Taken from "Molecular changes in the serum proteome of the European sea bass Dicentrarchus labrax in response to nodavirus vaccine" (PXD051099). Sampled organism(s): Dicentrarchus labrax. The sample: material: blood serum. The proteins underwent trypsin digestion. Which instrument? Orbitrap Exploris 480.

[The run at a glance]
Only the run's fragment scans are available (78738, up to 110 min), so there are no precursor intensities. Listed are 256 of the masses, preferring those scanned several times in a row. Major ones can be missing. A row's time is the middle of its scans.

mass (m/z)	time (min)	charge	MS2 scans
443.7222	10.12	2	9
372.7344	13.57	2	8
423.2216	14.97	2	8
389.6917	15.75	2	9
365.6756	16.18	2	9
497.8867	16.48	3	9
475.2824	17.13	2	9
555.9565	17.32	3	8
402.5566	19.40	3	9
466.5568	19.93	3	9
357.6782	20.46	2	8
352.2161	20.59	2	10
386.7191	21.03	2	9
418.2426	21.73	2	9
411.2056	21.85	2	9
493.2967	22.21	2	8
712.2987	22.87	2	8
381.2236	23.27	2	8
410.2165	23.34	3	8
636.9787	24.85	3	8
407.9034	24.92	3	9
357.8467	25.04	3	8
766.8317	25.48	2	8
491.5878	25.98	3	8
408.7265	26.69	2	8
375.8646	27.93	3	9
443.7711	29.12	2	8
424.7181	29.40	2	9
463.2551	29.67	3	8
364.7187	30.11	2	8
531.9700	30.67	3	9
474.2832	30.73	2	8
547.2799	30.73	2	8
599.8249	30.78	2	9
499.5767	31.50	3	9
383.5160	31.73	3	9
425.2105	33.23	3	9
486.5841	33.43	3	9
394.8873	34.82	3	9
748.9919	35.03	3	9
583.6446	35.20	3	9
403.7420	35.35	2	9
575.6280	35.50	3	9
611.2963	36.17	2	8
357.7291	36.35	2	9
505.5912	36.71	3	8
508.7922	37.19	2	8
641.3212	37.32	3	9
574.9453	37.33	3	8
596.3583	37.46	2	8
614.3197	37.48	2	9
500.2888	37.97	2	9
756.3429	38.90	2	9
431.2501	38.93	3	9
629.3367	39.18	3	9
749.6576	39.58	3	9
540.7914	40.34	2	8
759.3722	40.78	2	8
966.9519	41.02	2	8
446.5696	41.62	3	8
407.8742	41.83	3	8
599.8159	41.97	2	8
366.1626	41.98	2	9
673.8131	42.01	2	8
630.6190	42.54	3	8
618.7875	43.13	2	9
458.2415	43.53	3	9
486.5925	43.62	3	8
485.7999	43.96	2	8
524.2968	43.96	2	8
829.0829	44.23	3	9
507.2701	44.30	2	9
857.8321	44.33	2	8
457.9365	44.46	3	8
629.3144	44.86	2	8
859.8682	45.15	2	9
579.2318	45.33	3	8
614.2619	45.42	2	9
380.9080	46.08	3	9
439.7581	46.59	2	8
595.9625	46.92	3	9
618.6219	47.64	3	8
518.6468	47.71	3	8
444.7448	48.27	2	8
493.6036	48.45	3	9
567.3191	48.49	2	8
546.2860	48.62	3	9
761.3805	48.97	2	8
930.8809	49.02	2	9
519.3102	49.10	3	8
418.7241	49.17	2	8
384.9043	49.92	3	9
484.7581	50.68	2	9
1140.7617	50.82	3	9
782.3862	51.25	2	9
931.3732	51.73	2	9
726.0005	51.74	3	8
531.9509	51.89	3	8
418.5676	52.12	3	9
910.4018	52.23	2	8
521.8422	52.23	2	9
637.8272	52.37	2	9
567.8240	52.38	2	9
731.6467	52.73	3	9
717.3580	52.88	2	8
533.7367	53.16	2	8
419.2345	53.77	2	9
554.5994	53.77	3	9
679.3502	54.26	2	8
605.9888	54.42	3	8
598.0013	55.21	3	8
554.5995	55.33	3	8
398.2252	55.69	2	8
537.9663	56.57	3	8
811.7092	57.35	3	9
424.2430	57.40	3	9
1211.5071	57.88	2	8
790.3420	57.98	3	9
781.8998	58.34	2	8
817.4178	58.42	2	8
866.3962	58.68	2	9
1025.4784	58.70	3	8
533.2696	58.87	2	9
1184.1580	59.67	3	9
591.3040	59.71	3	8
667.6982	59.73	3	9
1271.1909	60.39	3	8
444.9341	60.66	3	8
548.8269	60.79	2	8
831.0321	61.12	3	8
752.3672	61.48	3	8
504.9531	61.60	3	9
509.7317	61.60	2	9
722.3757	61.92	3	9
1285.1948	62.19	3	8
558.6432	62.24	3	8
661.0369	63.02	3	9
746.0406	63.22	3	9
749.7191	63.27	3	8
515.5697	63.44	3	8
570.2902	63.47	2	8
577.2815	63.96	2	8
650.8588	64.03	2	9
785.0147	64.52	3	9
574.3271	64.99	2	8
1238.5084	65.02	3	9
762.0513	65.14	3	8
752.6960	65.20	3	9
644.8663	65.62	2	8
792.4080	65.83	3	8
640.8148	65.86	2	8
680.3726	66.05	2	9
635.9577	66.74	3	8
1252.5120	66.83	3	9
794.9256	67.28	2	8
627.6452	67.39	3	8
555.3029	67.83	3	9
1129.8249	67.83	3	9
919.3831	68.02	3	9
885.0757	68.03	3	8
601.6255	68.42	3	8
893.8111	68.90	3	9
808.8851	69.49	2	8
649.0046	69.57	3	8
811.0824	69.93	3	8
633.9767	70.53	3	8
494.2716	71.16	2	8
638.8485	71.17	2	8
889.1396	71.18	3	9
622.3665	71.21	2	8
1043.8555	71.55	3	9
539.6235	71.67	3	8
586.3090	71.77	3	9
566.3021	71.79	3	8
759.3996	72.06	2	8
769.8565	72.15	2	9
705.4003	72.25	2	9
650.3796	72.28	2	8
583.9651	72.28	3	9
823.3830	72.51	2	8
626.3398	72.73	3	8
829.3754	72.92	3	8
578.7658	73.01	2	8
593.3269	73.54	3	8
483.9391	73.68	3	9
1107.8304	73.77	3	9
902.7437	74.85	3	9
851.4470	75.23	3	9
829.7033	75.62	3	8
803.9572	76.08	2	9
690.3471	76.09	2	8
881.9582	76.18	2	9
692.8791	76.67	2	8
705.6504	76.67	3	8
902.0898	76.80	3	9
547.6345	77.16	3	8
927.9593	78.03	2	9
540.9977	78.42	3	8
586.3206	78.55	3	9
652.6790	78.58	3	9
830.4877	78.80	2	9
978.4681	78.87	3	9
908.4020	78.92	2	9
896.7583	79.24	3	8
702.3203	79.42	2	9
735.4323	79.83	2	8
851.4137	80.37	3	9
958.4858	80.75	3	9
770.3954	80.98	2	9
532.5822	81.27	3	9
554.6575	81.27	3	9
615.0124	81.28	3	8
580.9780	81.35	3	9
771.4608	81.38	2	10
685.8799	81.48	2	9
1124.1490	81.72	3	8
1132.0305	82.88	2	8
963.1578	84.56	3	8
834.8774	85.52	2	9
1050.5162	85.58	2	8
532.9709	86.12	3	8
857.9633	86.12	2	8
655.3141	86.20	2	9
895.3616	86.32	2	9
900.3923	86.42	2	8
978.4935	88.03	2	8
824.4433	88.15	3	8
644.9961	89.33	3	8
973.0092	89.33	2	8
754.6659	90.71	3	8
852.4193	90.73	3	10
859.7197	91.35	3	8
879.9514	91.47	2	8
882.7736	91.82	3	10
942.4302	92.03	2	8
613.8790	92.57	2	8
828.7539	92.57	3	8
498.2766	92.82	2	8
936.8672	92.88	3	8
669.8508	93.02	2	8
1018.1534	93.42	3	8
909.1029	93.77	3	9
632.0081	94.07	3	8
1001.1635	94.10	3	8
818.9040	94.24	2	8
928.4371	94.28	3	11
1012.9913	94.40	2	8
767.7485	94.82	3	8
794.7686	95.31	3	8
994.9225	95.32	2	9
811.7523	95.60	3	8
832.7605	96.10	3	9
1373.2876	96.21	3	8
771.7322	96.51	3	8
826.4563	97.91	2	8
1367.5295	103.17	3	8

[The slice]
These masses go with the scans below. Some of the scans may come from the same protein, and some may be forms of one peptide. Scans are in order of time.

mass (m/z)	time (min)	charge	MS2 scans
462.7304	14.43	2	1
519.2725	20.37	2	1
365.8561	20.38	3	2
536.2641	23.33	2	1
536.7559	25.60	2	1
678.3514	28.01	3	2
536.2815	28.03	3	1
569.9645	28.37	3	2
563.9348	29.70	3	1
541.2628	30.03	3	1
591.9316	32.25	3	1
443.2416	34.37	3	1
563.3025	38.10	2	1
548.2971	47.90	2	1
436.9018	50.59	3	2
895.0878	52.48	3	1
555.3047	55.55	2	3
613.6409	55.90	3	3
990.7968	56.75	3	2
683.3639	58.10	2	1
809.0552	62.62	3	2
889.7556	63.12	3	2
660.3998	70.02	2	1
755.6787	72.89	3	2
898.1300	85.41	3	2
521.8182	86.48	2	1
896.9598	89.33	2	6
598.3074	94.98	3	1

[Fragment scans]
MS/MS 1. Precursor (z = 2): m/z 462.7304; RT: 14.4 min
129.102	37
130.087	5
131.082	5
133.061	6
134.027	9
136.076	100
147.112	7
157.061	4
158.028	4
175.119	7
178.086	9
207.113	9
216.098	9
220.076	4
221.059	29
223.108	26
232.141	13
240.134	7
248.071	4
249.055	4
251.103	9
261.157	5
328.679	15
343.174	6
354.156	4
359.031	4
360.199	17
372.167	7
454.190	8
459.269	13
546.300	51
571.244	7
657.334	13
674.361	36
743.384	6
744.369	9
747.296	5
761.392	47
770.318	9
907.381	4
Peak labels: 175.12 y1 +R | 232.14 y2 +G | 360.20 y3 +Q | 459.27 y4 +V | 546.30 y5 +S | 674.36 y6 +Q | 761.39 y7 +S | 251.10 b2 +YS | 343.17 y3-NH3 | 657.33 y6-NH3 | 328.68 y6-H2O²⁺ | 743.38 y7-H2O | 744.37 y7-NH3 | 223.11 a2 | 216.10 int(SQ) | 136.08 imm. Y
Best match: YSQSVQGR (confidence 99%)

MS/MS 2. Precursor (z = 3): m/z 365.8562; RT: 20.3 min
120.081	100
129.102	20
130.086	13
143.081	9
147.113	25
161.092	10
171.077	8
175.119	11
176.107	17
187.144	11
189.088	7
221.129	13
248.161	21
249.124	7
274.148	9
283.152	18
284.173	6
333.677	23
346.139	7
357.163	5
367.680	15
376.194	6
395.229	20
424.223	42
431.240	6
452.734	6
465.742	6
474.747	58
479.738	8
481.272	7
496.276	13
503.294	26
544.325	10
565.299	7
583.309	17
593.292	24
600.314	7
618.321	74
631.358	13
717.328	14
Peak labels: 175.12 y1 +R | 376.19 y3 +NS | 367.68 y6²⁺ +SRD | 424.22 y7²⁺ +I | 283.15 y7³⁺ | 474.75 y8²⁺ +T | 249.12 b2 +FT | 717.33 y6-NH3 | 465.74 y8-H2O²⁺ | 221.13 a2 | 120.08 imm. F
Best match: FTISRDNSR (confidence 99%)

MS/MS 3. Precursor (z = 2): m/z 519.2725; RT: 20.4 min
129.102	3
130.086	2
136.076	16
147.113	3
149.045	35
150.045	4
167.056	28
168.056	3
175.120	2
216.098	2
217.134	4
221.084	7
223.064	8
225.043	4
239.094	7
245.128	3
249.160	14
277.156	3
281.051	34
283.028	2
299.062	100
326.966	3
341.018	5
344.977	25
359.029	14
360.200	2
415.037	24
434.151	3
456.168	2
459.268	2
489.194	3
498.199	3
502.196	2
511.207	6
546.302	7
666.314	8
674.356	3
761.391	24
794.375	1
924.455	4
Relative to scan 1, the neutral mass is about 113.08 Da heavier. Shared peaks include scan 1's y1, y3, y4, y5, y6 and y7.
Peak labels: 175.12 y1 +R | 360.20 y3 +QG | 459.27 y4 +V | 546.30 y5 +S | 674.36 y6 +Q | 761.39 y7 +S | 924.46 y8 +Y | 277.16 b2 +LY | 249.16 a2 | 136.08 imm. Y
Best match: LYSQSVQGR (confidence 99%)

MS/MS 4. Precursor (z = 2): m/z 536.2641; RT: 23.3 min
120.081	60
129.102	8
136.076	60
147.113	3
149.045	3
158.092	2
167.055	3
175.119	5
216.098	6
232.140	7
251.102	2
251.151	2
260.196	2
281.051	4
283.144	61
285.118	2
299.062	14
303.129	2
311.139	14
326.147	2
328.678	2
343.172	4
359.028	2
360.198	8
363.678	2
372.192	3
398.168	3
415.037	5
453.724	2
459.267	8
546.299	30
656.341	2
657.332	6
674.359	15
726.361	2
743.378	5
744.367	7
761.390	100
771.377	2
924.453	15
Against scan 1, this peptide measures about 147.07 Da heavier. The peaks in common include scan 1's y1, y2, y3, y4, y5, y6 and y7. Shifted by that mass: scan 1's b2 to 398.17 (b3 here).
Peak labels: 175.12 y1 +R | 232.14 y2 +G | 360.20 y3 +Q | 459.27 y4 +V | 546.30 y5 +S | 674.36 y6 +Q | 761.39 y7 +S | 924.45 y8 +Y | 311.14 b2 +FY | 398.17 b3 +S | 158.09 y1-NH3 | 343.17 y3-NH3 | 656.34 y6-H2O | 657.33 y6-NH3 | 328.68 y6-H2O²⁺ | 743.38 y7-H2O | 744.37 y7-NH3 | 372.19 y7-H2O²⁺ | 453.72 y8-H2O²⁺ | 283.14 a2 | 216.10 int(SQ) | 251.10 int(YS) | 285.12 int(SQS-H2O) | 303.13 int(SQS) | 120.08 imm. F | 136.08 imm. Y
Best match: FYSQSVQGR (confidence 99%)

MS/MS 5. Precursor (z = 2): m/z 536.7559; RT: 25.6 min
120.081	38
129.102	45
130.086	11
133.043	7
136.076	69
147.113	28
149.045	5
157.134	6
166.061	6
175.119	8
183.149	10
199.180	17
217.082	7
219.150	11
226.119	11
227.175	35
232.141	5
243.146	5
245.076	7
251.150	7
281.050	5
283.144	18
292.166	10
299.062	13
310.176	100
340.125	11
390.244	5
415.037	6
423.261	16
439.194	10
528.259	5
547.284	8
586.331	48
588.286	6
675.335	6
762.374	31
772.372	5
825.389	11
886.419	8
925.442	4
Relative to scan 4, the neutral mass is about 0.98 Da heavier. The peaks in common include scan 4's y1 and y2. Moved by the same mass: scan 4's y5 to 547.28, y7 to 762.37, y8 to 925.44.
Peak labels: 175.12 y1 +R | 232.14 y2 +G | 547.28 y5 +SVQ(deam) | 762.37 y7 +SQ | 925.44 y8 +Y | 283.14 a2 | 120.08 imm. F | 136.08 imm. Y
Best match: FYSQSVQ(deam)GR (confidence 85%)

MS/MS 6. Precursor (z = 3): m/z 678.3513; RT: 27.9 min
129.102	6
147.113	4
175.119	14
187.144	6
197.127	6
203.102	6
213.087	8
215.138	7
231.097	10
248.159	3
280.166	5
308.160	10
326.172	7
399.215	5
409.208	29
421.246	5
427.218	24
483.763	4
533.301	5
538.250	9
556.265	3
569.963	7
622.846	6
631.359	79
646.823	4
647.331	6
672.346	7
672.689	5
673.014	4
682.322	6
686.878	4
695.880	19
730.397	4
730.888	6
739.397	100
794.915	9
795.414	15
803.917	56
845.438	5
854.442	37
Peak labels: 175.12 y1 +R | 682.32 y6 | 483.76 y8²⁺ +KR | 533.30 y9²⁺ +V | 631.36 y11²⁺ +PV | 695.88 y12²⁺ +E | 739.40 y13²⁺ +S | 803.92 y14²⁺ +E | 854.44 y15²⁺ +T | 569.96 y15³⁺ | 213.09 b2 +(pyro)-QT | 326.17 b3 +L | 427.22 b4 +T | 556.27 b5 +E | 622.85 y11-NH3²⁺ | 686.88 y12-H2O²⁺ | 730.40 y13-H2O²⁺ | 730.89 y13-NH3²⁺ | 794.92 y14-H2O²⁺ | 845.44 y15-H2O²⁺ | 308.16 b3-H2O | 409.21 b4-H2O | 538.25 b5-H2O | 672.35 parent-H2O³⁺ | 187.14 int(TL-CO) | 197.13 int(PV) | 203.10 int(TE-CO) | 215.14 int(TL) | 231.10 int(TE) | 795.41 y14-H2O²⁺ isotope
Best match: (pyro)-QTLTESEPVVKRPGESHR (confidence 99%)

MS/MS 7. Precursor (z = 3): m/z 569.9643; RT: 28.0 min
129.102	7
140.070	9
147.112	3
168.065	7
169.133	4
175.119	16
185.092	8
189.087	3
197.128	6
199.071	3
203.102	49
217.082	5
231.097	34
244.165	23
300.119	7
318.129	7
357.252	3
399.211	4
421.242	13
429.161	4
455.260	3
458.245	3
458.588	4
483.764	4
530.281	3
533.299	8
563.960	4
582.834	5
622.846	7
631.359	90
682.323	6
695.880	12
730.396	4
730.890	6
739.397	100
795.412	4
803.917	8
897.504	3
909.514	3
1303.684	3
Against scan 6, this peptide measures about 325.16 Da lighter. The peaks in common include that scan's y1, y6, y8²⁺, y9²⁺, y11²⁺, y12²⁺, y13²⁺ and y14²⁺. Shifted by that mass: scan 6's b5 to 231.10 (b2 here).
Peak labels: 175.12 y1 +R | 399.21 y3 +SH | 682.32 y6 +PGE | 483.76 y8²⁺ +KR | 533.30 y9²⁺ +V | 582.83 y10²⁺ +V | 631.36 y11²⁺ +P | 695.88 y12²⁺ +E | 739.40 y13²⁺ +S | 803.92 y14²⁺ +E | 231.10 b2 +TE | 318.13 b3 +S | 622.85 y11-NH3²⁺ | 730.40 y13-H2O²⁺ | 730.89 y13-NH3²⁺ | 300.12 b3-H2O | 429.16 b4-H2O | 203.10 a2 | 563.96 parent-H2O³⁺ | 169.13 int(PV-CO) | 189.09 int(ES-CO) | 197.13 int(PV) | 199.07 int(ES-H2O) | 217.08 int(ES)
Best match: TESEPVVKRPGESHR (confidence 99%)

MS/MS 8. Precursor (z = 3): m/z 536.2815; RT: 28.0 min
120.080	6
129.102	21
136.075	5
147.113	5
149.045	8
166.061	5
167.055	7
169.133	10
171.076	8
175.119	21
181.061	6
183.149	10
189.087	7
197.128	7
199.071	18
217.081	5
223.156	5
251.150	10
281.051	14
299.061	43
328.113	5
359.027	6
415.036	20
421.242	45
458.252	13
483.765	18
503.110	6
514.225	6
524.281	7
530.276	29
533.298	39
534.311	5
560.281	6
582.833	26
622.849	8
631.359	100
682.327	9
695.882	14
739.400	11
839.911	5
Relative to scan 7, this peptide measures about 101.05 Da lighter. Shared peaks include that scan's y1, y6, y8²⁺, y9²⁺, y10²⁺, y11²⁺, y12²⁺ and y13²⁺. Shifted by that mass: that scan's b3 to 217.08 (b2 here).
Peak labels: 175.12 y1 +R | 682.33 y6 | 483.77 y8²⁺ +KR | 533.30 y9²⁺ +V | 582.83 y10²⁺ +V | 631.36 y11²⁺ +P | 421.24 y11³⁺ | 695.88 y12²⁺ +E | 739.40 y13²⁺ +S | 217.08 b2 +ES | 622.85 y11-NH3²⁺ | 199.07 b2-H2O | 328.11 b3-H2O | 189.09 a2 | 530.28 parent-H2O³⁺ | 169.13 int(PV-CO) | 197.13 int(PV)
Best match: ESEPVVKRPGESHR (confidence 99%)

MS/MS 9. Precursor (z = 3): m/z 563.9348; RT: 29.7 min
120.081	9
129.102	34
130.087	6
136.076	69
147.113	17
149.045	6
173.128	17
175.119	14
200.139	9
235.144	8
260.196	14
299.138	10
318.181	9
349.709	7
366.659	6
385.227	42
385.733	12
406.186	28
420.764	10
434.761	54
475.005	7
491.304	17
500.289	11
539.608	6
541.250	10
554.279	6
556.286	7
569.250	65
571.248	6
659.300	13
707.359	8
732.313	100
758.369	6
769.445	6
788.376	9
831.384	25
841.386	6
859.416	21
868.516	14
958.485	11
Peak labels: 175.12 y1 +R | 406.19 y3 +C(cam)A | 569.25 y4 +Y | 732.31 y5 +Y | 366.66 y5²⁺ | 831.38 y6 +V | 788.38 b7 | 859.42 b8 +A | 958.49 b9 +V | 173.13 a2 | 136.08 imm. Y
Best match: SLKQEDSAVYYC(cam)AR (confidence 90%)

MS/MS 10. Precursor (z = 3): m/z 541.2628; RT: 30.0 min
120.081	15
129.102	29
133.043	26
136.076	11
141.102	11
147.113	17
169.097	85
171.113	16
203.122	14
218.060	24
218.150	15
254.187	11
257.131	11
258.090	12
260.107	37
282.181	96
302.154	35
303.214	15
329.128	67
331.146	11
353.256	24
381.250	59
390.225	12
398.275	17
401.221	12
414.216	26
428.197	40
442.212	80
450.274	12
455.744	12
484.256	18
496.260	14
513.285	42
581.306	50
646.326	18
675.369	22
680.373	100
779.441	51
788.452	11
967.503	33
Peak labels: 147.11 y1 +K | 218.15 y2 +A | 675.37 y6 | 788.45 y7 +I | 646.33 y12²⁺ | 218.06 b2 +C(cam)G | 331.15 b3 +I | 129.10 y1-H2O | 133.04 a1
Best match: C(cam)GISEDATIAKEEAK (confidence 90%)

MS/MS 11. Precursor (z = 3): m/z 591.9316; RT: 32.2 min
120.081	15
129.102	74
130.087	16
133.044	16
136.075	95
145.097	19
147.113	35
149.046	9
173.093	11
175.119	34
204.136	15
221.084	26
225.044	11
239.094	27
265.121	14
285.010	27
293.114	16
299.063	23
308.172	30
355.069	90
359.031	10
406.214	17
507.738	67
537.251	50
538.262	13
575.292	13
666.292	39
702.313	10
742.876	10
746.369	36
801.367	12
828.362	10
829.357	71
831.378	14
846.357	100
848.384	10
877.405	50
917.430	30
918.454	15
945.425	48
Peak labels: 147.11 y1 +K | 406.21 y3 +C(cam)V | 537.25 y4 +M | 666.29 y5 +E | 829.36 y6 +Y | 173.09 b2 +TA | 702.31 b6 | 846.36 b8 +SG | 945.43 b9 +V | 129.10 y1-H2O | 130.09 y1-NH3 | 145.10 a2 | 917.43 a9 | 293.11 int(YE) | 133.04 imm. C(cam) | 136.08 imm. Y
Best match: TAEREDSGVYEMC(cam)VK (confidence 99%)

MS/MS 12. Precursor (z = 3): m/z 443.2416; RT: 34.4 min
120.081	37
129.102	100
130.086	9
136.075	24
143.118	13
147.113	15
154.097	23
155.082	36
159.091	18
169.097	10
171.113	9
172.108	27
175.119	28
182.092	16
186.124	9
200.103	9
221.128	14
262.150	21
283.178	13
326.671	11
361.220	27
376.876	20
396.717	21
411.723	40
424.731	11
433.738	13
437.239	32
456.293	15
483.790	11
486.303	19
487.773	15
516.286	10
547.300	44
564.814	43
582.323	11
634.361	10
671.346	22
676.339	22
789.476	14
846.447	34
Peak labels: 175.12 y1 +R | 262.15 y2 +S | 361.22 y3 +V | 547.30 y4 +W | 676.34 y5 +E | 846.45 y7 +GL | 487.77 y8²⁺ +K | 516.29 y9²⁺ +G | 564.81 y10²⁺ +P | 376.88 y10³⁺ | 200.10 b2 +QA | 182.09 b2-H2O | 172.11 a2 | 437.24 parent-H2O³⁺ | 143.12 int(GL-CO) | 155.08 int(PG) | 169.10 int(AP) | 171.11 int(GL) | 186.12 int(GK) | 283.18 int(PGK) | 582.32 int(PGKGLE) | 159.09 imm. W
Best match: QAPGKGLEWVSR (confidence 99%)

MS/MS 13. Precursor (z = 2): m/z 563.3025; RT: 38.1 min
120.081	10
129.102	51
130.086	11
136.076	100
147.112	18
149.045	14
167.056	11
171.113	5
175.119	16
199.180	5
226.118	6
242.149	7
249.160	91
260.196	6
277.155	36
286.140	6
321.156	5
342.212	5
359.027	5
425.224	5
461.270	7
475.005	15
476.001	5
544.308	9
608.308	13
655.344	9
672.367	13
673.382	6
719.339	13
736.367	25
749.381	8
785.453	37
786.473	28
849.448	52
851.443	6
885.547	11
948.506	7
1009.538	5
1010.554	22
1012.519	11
Peak labels: 147.11 y1 +K | 260.20 y2 +L | 461.27 y4 +NS | 608.31 y5 +M(ox) | 736.37 y6 +Q | 849.45 y7 +L | 425.22 y7²⁺ | 1012.52 y8 +Y | 277.16 b2 +LY | 129.10 y1-H2O | 130.09 y1-NH3 | 544.31 y5-CH4SO | 672.37 y6-CH4SO | 719.34 y6-NH3 | 785.45 y7-CH4SO | 948.51 y8-CH4SO | 249.16 a2 | 242.15 int(LQ) | 136.08 imm. Y
Best match: LYLQM(ox)NSLK (confidence 99%)

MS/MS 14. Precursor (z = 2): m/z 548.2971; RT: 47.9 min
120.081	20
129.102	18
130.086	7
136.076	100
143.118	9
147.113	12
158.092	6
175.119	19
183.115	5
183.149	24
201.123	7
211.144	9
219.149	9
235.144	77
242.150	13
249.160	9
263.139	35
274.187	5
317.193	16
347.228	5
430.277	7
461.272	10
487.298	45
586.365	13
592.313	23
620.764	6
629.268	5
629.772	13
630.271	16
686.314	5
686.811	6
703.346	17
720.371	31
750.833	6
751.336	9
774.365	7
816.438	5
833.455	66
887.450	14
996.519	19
Peak labels: 147.11 y1 +K | 347.23 y3 +SL | 461.27 y4 +N | 592.31 y5 +M | 720.37 y6 +Q | 833.46 y7 +L | 996.52 y8 +Y | 263.14 b2 +VY | 129.10 y1-H2O | 130.09 y1-NH3 | 703.35 y6-NH3 | 235.14 a2 | 201.12 int(SL) | 242.15 int(LQ) | 136.08 imm. Y
Best match: VYLQMNSLK (confidence 99%)

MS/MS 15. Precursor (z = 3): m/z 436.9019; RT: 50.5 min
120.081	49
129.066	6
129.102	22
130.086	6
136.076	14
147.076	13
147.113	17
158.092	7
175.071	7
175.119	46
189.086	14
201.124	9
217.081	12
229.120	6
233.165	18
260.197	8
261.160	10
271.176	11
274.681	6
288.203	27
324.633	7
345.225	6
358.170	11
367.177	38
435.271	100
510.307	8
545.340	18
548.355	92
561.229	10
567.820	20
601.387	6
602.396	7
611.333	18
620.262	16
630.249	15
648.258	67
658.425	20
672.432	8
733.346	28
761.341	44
Peak labels: 175.12 y1 +R | 288.20 y2 +I | 435.27 y3 +F | 548.36 y4 +L | 274.68 y4²⁺ | 510.31 y8²⁺ | 567.82 y9²⁺ +D | 611.33 y10²⁺ +S | 175.07 b2 +SS | 561.23 b5 +DRD | 648.26 b6 +S | 324.63 b6²⁺ | 761.34 b7 +I | 158.09 y1-NH3 | 271.18 y2-NH3 | 630.25 b6-H2O | 147.08 a2 | 620.26 a6 | 733.35 a7 | 201.12 int(SI) | 233.17 int(LF-CO) | 261.16 int(LF) | 120.08 imm. F
Best match: SSDRDSILFIR (confidence 99%)

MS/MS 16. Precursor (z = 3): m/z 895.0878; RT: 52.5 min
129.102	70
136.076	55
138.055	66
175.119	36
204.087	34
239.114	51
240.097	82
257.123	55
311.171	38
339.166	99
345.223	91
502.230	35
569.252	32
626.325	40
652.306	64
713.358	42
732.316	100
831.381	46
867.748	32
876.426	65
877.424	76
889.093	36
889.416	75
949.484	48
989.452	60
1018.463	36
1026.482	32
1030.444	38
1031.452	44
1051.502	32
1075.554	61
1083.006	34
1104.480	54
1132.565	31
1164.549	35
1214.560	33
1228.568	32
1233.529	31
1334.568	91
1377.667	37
Peak labels: 175.12 y1 +R | 569.25 y4 +YC(cam)A | 732.32 y5 +Y | 831.38 y6 +V | 989.45 y8 +SA | 1104.48 y9 +D | 1233.53 y10 +E | 1334.57 y11 +T | 1083.01 y18²⁺ | 1164.55 y19²⁺ +Y | 257.12 b2 +QQ | 239.11 b2-H2O | 240.10 b2-NH3 | 339.17 b3-NH3 | 502.23 b4-NH3 | 889.09 parent-H2O³⁺ | 889.42 parent-NH3³⁺ | 136.08 imm. Y
Best match: QQVYLQM(ox)NSLKTEDSAVYYC(cam)AR (confidence 99%)

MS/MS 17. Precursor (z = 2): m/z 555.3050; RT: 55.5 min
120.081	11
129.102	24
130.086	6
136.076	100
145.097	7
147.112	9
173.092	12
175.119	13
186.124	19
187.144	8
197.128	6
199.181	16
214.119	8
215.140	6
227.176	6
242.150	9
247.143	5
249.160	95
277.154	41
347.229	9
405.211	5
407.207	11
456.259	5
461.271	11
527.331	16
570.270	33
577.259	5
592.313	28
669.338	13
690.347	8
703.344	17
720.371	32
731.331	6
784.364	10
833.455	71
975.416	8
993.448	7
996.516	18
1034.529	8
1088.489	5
Compared with scan 13, the neutral mass is about 16.00 Da lighter. The peaks in common include that scan's b2, y1 and y4. Moved by the same mass: scan 13's y5 to 592.31, y6 to 720.37, y7 to 833.46, y8 to 996.52.
Peak labels: 147.11 y1 +K | 347.23 y3 +SL | 461.27 y4 +N | 592.31 y5 +M | 720.37 y6 +Q | 833.46 y7 +L | 996.52 y8 +Y | 277.15 b2 +LY | 129.10 y1-H2O | 130.09 y1-NH3 | 703.34 y6-NH3 | 249.16 a2 | 242.15 int(LQ) | 136.08 imm. Y
Best match: LYLQMNSLK (confidence 99%)
Looks chimeric with: KFEDGLSTDVYTMR (3+, m/z 554.60): 175.12 y1 | 405.21 b3 | 407.21 y3 | 570.27 y4 | 577.26 b5 | 669.34 y5 | 690.35 b6 | 784.36 y6 | 993.45 b9

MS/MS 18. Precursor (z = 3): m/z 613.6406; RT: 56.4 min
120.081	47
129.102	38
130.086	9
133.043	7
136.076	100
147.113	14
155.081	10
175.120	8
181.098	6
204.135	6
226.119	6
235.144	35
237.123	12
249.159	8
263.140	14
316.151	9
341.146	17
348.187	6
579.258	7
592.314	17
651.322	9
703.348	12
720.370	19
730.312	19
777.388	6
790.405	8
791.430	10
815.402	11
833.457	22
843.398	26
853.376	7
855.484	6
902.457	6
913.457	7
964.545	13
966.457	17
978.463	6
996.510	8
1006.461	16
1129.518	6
Peak labels: 147.11 y1 +K | 592.31 y5 | 720.37 y6 +Q | 833.46 y7 +L | 996.51 y8 +Y | 730.31 b6 | 843.40 b7 +L | 1006.46 b8 +Y | 129.10 y1-H2O | 130.09 y1-NH3 | 703.35 y6-NH3 | 815.40 a7 | 978.46 a8 | 136.08 imm. Y
Best match: DN(deam)SRQQLYLQMNSLK (confidence 35%) or DNSRQQ(deam)LYLQMNSLK (confidence 30%) or DNSRQ(deam)QLYLQMNSLK (confidence 25%)
These differ only in where the modification sits.

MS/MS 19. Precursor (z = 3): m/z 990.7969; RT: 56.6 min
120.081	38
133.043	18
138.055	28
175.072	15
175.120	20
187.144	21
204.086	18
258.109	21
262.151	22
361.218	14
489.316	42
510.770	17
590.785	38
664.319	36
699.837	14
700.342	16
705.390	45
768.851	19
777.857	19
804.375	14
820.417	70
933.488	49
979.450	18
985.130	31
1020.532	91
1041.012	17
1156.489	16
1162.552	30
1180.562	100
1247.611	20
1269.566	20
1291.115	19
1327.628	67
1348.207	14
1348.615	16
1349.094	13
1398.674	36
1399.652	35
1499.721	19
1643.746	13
Peak labels: 175.12 y1 +R | 1269.57 y10 | 664.32 b6 | 820.42 b7 +R | 933.49 b8 +L | 1349.09 b24²⁺ | 1643.75 y14-H2O | 985.13 parent-NH3³⁺ | 120.08 imm. F
Best match: RPGESHRLTCTASGFTFSSYGMHWVR (confidence 50%)

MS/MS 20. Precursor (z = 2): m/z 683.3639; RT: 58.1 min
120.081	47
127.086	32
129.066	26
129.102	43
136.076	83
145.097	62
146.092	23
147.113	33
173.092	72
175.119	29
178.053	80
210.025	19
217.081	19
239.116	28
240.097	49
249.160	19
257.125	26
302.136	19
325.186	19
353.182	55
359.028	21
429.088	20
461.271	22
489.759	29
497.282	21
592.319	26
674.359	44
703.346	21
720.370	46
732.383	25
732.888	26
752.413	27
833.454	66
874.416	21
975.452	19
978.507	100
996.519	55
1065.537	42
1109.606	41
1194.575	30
Relative to scan 17, the neutral mass is about 256.12 Da heavier. Shared peaks include scan 17's y1, y4, y6, y7 and y8.
Peak labels: 147.11 y1 +K | 461.27 y4 +NSL | 720.37 y6 +QM | 833.45 y7 +L | 996.52 y8 +Y | 1109.61 y9 +L | 257.13 b2 +QQ | 129.10 y1-H2O | 703.35 y6-NH3 | 978.51 y8-H2O | 489.76 y8-H2O²⁺ | 239.12 b2-H2O | 240.10 b2-NH3 | 353.18 b3-NH3 | 674.36 parent-H2O²⁺ | 136.08 imm. Y
Best match: QQLYLQMNSLK (confidence 99%)
Looks chimeric with: TAESPEAMVYLR (2+, m/z 683.84): 173.09 b2 | 175.12 y1 | 302.14 b3 | 752.41 y6 | 1065.54 y9 | 1194.58 y10

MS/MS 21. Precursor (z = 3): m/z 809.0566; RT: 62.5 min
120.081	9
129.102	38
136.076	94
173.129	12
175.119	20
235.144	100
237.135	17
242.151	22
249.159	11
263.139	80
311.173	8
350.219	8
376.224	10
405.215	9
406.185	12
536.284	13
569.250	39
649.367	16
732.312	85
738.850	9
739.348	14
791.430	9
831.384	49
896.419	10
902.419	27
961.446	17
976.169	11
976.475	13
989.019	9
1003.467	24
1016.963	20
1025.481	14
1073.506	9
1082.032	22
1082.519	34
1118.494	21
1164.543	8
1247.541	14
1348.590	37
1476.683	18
Peak labels: 175.12 y1 +R | 406.19 y3 +C(cam)A | 569.25 y4 +Y | 732.31 y5 +Y | 831.38 y6 +V | 902.42 y7 +A | 1003.47 y8 +T | 1118.49 y9 +D | 1247.54 y10 +E | 1348.59 y11 +T | 1476.68 y12 +K | 738.85 y12²⁺ | 961.45 y16²⁺ | 1025.48 y17²⁺ +Q | 263.14 b2 +VY | 376.22 b3 +L | 1016.96 y17-NH3²⁺ | 1073.51 y18-NH3²⁺ | 235.14 a2 | 242.15 int(LQ) | 405.22 int(YLQ) | 136.08 imm. Y | 739.35 y12²⁺ isotope
Best match: VYLQMNSLKTEDTAVYYC(cam)AR (confidence 99%)

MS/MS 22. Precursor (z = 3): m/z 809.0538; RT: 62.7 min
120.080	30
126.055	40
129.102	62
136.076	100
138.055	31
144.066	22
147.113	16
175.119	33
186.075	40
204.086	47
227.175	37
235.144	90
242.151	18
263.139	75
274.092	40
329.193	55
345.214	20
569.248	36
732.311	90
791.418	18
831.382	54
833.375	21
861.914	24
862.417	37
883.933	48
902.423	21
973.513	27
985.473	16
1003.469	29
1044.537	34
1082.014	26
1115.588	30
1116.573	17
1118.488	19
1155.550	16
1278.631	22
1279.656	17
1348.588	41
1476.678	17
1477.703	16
The same precursor as scan 21 and at about the same time. The peaks in common include that scan's y4, y5, y6, y7, y8, y9, y11 and y12.
Peak labels: 175.12 y1 +R | 569.25 y4 +YC(cam)A | 732.31 y5 +Y | 831.38 y6 +V | 902.42 y7 +A | 1003.47 y8 +T | 1118.49 y9 +D | 1348.59 y11 +TE | 1476.68 y12 +K | 1082.01 y18²⁺ | 263.14 b2 +VY | 235.14 a2 | 242.15 int(LQ) | 136.08 imm. Y
Best match: VYLQMNSLKTEDTAVYYC(cam)AR (confidence 99%)

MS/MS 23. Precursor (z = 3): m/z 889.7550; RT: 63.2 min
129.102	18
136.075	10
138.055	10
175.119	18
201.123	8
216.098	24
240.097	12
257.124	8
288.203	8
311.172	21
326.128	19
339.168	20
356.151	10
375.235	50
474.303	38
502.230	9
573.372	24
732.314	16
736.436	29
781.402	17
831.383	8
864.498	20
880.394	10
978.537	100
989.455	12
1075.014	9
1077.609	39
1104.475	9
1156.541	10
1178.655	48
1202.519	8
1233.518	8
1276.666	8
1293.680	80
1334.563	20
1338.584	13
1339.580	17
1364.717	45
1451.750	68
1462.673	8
Relative to scan 16, the neutral mass is about 16.00 Da lighter. Recurring here: scan 16's b2, y1, y5, y6, y8, y9, y10 and y11. Shifted by that mass, divided by the ion's charge: that scan's y18²⁺ to 1075.01, y19²⁺ to 1156.54.
Peak labels: 175.12 y1 +R | 732.31 y5 | 831.38 y6 +V | 989.46 y8 +SA | 1104.48 y9 +D | 1233.52 y10 +E | 1334.56 y11 +T | 1462.67 y12 +K | 1075.01 y18²⁺ | 1156.54 y19²⁺ +Y | 257.12 b2 +QQ | 880.39 y15-NH3²⁺ | 240.10 b2-NH3 | 339.17 b3-NH3 | 502.23 b4-NH3 | 136.08 imm. Y
Best match: QQVYLQMNSLKTEDSAVYYC(cam)AR (confidence 99%)
Looks chimeric with: ISQSADTVNQYVVSLR (2+, m/z 890.46): 201.12 b2 | 288.20 y2 | 375.24 y3 | 474.30 y4 | 573.37 y5 | 736.44 y6 | 864.50 y7 | 978.54 y8 | 1077.61 y9 | 1178.66 y10 | 1293.68 y11 | 1364.72 y12 | 1451.75 y13

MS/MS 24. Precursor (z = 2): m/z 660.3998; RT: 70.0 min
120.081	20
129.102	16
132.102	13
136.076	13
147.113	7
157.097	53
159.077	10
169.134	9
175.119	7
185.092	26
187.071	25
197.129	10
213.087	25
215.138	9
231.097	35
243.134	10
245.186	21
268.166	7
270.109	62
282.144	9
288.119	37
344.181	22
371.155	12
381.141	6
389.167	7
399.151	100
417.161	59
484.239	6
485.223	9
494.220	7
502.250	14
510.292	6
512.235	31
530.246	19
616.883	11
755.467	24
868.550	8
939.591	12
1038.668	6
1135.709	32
Peak labels: 147.11 y1 +K | 755.47 y7 | 868.55 y8 +L | 939.59 y9 +A | 1135.71 y11 +PV | 616.88 y12²⁺ +P | 185.09 b2 +SP | 282.14 b3 +P | 129.10 y1-H2O | 157.10 a2 | 268.17 int(PVA) | 510.29 int(PEAVL)
Best match: SPPVALPEAVLVK (confidence 99%)

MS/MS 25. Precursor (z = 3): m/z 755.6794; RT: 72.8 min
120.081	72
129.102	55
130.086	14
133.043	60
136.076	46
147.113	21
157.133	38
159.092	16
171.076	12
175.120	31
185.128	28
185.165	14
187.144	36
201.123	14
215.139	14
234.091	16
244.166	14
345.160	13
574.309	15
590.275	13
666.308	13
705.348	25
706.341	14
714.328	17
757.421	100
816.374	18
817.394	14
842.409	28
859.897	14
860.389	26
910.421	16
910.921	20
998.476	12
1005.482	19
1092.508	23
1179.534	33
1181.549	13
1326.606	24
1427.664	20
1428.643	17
Peak labels: 175.12 y1 +R | 574.31 y4 +NWV | 705.35 y5 +M | 842.41 y6 +H | 1005.48 y7 +Y | 1092.51 y8 +S | 1179.53 y9 +S | 590.28 y9²⁺ | 1326.61 y10 +F | 1427.66 y11 +T | 714.33 y11²⁺ | 816.37 y13²⁺ +GF | 859.90 y14²⁺ +S | 215.14 b2 +LT | 187.14 a2 | 120.08 imm. F | 133.04 imm. C(cam) | 136.08 imm. Y | 159.09 imm. W
Best match: LTC(cam)TASGFTFSSYHMNWVR (confidence 99%)

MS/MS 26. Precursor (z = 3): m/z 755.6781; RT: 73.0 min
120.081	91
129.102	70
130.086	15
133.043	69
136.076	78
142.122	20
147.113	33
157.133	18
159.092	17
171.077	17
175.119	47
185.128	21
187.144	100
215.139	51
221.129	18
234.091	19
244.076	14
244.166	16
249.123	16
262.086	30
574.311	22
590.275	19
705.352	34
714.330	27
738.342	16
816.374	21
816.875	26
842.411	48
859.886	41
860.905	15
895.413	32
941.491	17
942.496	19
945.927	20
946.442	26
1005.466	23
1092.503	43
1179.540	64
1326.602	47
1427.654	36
The same precursor as scan 25 and at about the same time. Shared peaks include scan 25's y8, y9, y9²⁺, y10, y11, y11²⁺, y13²⁺ and y14²⁺.
Peak labels: 175.12 y1 +R | 574.31 y4 +NWV | 705.35 y5 +M | 842.41 y6 +H | 1005.47 y7 +Y | 1092.50 y8 +S | 1179.54 y9 +S | 590.28 y9²⁺ | 1326.60 y10 +F | 1427.65 y11 +T | 714.33 y11²⁺ | 816.37 y13²⁺ +GF | 859.89 y14²⁺ +S | 895.41 y15²⁺ +A | 945.93 y16²⁺ +T | 215.14 b2 +LT | 187.14 a2 | 221.13 int(FT-CO) | 234.09 int(TC(cam)-CO) | 244.08 int(TC(cam)-H2O) | 249.12 int(FT) | 262.09 int(TC(cam)) | 120.08 imm. F | 133.04 imm. C(cam) | 136.08 imm. Y | 159.09 imm. W | 816.88 y13²⁺ isotope
Best match: LTC(cam)TASGFTFSSYHMNWVR (confidence 99%)

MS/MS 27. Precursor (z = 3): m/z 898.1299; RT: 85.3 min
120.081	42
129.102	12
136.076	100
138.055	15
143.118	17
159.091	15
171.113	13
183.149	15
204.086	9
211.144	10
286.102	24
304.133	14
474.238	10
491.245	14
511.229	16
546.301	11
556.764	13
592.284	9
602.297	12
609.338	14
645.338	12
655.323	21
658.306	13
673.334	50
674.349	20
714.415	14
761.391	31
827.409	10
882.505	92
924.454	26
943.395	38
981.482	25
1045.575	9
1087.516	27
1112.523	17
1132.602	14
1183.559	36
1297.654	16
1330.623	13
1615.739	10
Peak labels: 546.30 y5 | 761.39 y7 +SQ | 924.45 y8 +Y | 1087.52 y9 +Y | 1297.65 y11 +PI | 171.11 b2 +GL | 882.51 b8 | 592.28 y10-NH3²⁺ | 143.12 a2 | 183.15 int(PI-CO) | 211.14 int(PI) | 136.08 imm. Y | 159.09 imm. W
Best match: GLEWIALVHTSSTPIYYSQSVQGR (confidence 90%)

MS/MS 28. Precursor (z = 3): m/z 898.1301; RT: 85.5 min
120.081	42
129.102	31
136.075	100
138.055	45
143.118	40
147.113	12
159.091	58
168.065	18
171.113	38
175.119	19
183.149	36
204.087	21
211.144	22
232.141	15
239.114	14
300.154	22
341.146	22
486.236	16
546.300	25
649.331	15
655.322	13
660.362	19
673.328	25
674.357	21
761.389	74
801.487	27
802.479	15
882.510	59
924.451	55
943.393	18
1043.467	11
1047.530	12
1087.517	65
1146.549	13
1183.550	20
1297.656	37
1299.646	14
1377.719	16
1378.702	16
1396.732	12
Same precursor as scan 27 and at about the same time. Recurring here: that scan's b2, b8, y5, y7, y8, y9 and y11.
Peak labels: 175.12 y1 +R | 232.14 y2 +G | 546.30 y5 +SVQ | 674.36 y6 +Q | 761.39 y7 +S | 924.45 y8 +Y | 1087.52 y9 +Y | 1297.66 y11 +PI | 649.33 y11²⁺ | 1047.53 y19²⁺ | 171.11 b2 +GL | 300.15 b3 +E | 486.24 b4 +W | 882.51 b8 | 1377.72 b13-H2O | 143.12 a2 | 183.15 int(PI-CO) | 211.14 int(PI) | 239.11 int(HT) | 136.08 imm. Y | 159.09 imm. W
Best match: GLEWIALVHTSSTPIYYSQSVQGR (confidence 99%)

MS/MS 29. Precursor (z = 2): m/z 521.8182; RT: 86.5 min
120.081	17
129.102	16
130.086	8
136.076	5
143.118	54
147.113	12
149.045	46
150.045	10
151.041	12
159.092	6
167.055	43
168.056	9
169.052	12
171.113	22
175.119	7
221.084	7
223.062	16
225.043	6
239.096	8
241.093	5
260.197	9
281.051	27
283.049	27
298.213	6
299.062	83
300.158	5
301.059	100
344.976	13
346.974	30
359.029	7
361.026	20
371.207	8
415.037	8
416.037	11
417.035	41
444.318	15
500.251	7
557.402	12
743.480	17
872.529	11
Peak labels: 147.11 y1 +K | 260.20 y2 +I | 444.32 y4 +AI | 557.40 y5 +I | 743.48 y6 +W | 872.53 y7 +E | 171.11 b2 +GL | 300.16 b3 +E | 129.10 y1-H2O | 130.09 y1-NH3 | 143.12 a2 | 298.21 int(IAI) | 371.21 int(WIA) | 500.25 int(EWIA) | 159.09 imm. W
Best match: GLEWIAIIK (confidence 99%)

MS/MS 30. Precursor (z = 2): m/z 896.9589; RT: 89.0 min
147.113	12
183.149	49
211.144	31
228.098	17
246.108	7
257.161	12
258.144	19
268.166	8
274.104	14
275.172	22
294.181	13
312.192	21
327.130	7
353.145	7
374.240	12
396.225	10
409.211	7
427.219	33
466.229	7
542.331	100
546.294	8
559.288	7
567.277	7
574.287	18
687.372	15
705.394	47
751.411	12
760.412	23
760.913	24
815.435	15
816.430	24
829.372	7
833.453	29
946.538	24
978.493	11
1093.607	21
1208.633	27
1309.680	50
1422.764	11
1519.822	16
Peak labels: 147.11 y1 +K | 275.17 y2 +Q | 374.24 y3 +V | 542.33 y5 +PA | 705.39 y6 +Y | 833.45 y7 +Q | 946.54 y8 +I | 1093.61 y9 +F | 1208.63 y10 +D | 1309.68 y11 +T | 1422.76 y12 +L | 1519.82 y13 +P | 760.41 y13²⁺ | 274.10 b3 +N(deam)GT | 257.16 y2-H2O | 258.14 y2-NH3 | 816.43 y7-NH3 | 751.41 y13-H2O²⁺ | 353.15 b4-H2O | 466.23 b5-H2O | 567.28 b6-H2O | 829.37 b8-H2O | 246.11 a3 | 183.15 int(PL-CO) | 211.14 int(PL) | 268.17 int(PAV) | 294.18 int(TPL-H2O) | 312.19 int(TPL) | 396.23 int(PAVQ) | 427.22 int(PLTD) | 574.29 int(PLTDF) | 687.37 int(PLTDFI) | 760.91 y13²⁺ isotope
Best match: N(deam)GTPLTDFIQYPAVQK (confidence 98%)

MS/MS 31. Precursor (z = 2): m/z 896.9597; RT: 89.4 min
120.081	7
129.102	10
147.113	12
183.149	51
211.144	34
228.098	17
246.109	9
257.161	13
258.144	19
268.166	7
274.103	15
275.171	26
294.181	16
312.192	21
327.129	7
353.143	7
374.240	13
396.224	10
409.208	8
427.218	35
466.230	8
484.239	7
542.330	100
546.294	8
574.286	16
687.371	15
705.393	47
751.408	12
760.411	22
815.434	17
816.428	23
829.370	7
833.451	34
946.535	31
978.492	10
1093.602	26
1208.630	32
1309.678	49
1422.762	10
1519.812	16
Same precursor as scan 30 and at about the same time. Recurring here: that scan's y7, y8, y9, y10, y11, y12, y13 and y13²⁺.
Peak labels: 147.11 y1 +K | 275.17 y2 +Q | 374.24 y3 +V | 542.33 y5 +PA | 705.39 y6 +Y | 833.45 y7 +Q | 946.54 y8 +I | 1093.60 y9 +F | 1208.63 y10 +D | 1309.68 y11 +T | 1422.76 y12 +L | 1519.81 y13 +P | 760.41 y13²⁺ | 274.10 b3 +N(deam)GT | 484.24 b5 +PL | 129.10 y1-H2O | 257.16 y2-H2O | 258.14 y2-NH3 | 816.43 y7-NH3 | 751.41 y13-H2O²⁺ | 353.14 b4-H2O | 466.23 b5-H2O | 829.37 b8-H2O | 246.11 a3 | 183.15 int(PL-CO) | 211.14 int(PL) | 268.17 int(PAV) | 294.18 int(TPL-H2O) | 312.19 int(TPL) | 396.22 int(PAVQ) | 427.22 int(PLTD) | 574.29 int(PLTDF) | 687.37 int(PLTDFI) | 120.08 imm. F
Best match: N(deam)GTPLTDFIQYPAVQK (confidence 98%)

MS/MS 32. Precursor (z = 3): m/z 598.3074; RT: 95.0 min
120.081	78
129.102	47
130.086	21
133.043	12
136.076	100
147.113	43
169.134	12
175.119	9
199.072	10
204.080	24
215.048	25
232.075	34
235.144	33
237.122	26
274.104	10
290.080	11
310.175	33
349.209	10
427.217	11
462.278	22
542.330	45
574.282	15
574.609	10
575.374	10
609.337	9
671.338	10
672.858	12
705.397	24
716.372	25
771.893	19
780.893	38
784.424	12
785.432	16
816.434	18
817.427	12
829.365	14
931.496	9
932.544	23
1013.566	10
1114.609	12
The same neutral mass as scan 30, in a different charge state, but 6 min later. The peaks in common include that scan's b3, y1, y5 and y6.
Peak labels: 147.11 y1 +K | 542.33 y5 | 705.40 y6 +Y | 274.10 b3 +N(deam)GT | 129.10 y1-H2O | 130.09 y1-NH3 | 816.43 y7-NH3 | 829.37 b8-H2O | 427.22 int(PLTD) | 120.08 imm. F | 136.08 imm. Y
Best match: N(deam)GTPLTDFIQYPAVQK (confidence 80%)

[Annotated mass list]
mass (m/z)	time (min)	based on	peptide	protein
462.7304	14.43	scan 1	YSQSVQGR	Ig-like domain-containing protein (A0A8C4GX01)
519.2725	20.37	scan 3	LYSQSVQGR	a variant or close relative of Ig-like domain-containing protein (A0A8C4GX01)
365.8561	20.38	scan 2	FTISRDNSR	a variant or close relative of Ig-like domain-containing protein (A0A8C4GX01)
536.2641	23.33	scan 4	FYSQSVQGR	a variant or close relative of Ig-like domain-containing protein (A0A8C4GX01)
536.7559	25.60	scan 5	FYSQSVQ(deam)GR	a variant or close relative of Ig-like domain-containing protein (A0A8C4GX01)
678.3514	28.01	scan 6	(pyro)-QTLTESEPVVKRPGESHR	Ig-like domain-containing protein (A0A8C4GX01)
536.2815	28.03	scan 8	ESEPVVKRPGESHR	Ig-like domain-containing protein (A0A8C4GX01)
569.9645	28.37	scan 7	TESEPVVKRPGESHR	Ig-like domain-containing protein (A0A8C4GX01)
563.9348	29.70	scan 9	SLKQEDSAVYYC(cam)AR	a variant or close relative of Ig-like domain-containing protein (A0A8C4GX01)
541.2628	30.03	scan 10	C(cam)GISEDATIAKEEAK	mybphb
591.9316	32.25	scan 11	TAEREDSGVYEMC(cam)VK	mybphb
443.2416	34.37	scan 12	QAPGKGLEWVSR	a variant or close relative of Ig-like domain-containing protein (A0A8C4GX01)
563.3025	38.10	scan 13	LYLQM(ox)NSLK	a variant or close relative of Ig-like domain-containing protein (A0A8C4GX01)
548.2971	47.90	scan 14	VYLQMNSLK	Ig-like domain-containing protein (A0A8C4GX01)
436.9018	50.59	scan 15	SSDRDSILFIR	mybphb
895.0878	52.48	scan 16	QQVYLQM(ox)NSLKTEDSAVYYC(cam)AR	Ig-like domain-containing protein (A0A8C4GX01)
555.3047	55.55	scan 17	LYLQMNSLK	a variant or close relative of Ig-like domain-containing protein (A0A8C4GX01)
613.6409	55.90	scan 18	DN(deam)SRQQLYLQMNSLK (site uncertain)	a variant or close relative of Ig-like domain-containing protein (A0A8C4GX01)
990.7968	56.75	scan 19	RPGESHRLTCTASGFTFSSYGMHWVR (uncertain)	a variant or close relative of Ig-like domain-containing protein (A0A8C4GX01), if the peptide is right
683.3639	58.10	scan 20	QQLYLQMNSLK	a variant or close relative of Ig-like domain-containing protein (A0A8C4GX01)
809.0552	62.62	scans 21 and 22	VYLQMNSLKTEDTAVYYC(cam)AR	a variant or close relative of Ig-like domain-containing protein (A0A8C4GX01)
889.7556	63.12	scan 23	QQVYLQMNSLKTEDSAVYYC(cam)AR	Ig-like domain-containing protein (A0A8C4GX01)
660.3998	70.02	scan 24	SPPVALPEAVLVK	mybphb
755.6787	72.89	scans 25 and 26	LTC(cam)TASGFTFSSYHMNWVR	a variant or close relative of Ig-like domain-containing protein (A0A8C4GX01)
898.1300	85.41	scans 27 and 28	GLEWIALVHTSSTPIYYSQSVQGR	a variant or close relative of Ig-like domain-containing protein (A0A8C4GX01)
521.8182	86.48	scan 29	GLEWIAIIK	a variant or close relative of Ig-like domain-containing protein (A0A8C4GX01)
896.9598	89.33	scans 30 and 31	N(deam)GTPLTDFIQYPAVQK	Ig-like domain-containing protein (A0A8C4GX01)
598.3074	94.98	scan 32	N(deam)GTPLTDFIQYPAVQK (uncertain)	Ig-like domain-containing protein (A0A8C4GX01), if the peptide is right

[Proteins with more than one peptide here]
- Scans 1, 2, 3, 4, 5, 6, 7, 8, 9, 12, 13, 14, 16, 17, 18, 20, 21, 22, 23, 25, 26, 27, 28, 29, 30 and 31: 19 peptides of Ig-like domain-containing protein (A0A8C4GX01) or of its close relatives. Scans 19 and 32 may belong here too.
- Scans 10, 11, 15 and 24: 4 peptides of Myosin-binding protein H (mybphb, A0A8C4IEE4). These scans cover residues 166-178, 236-261 and 358-372 of its 494 residues.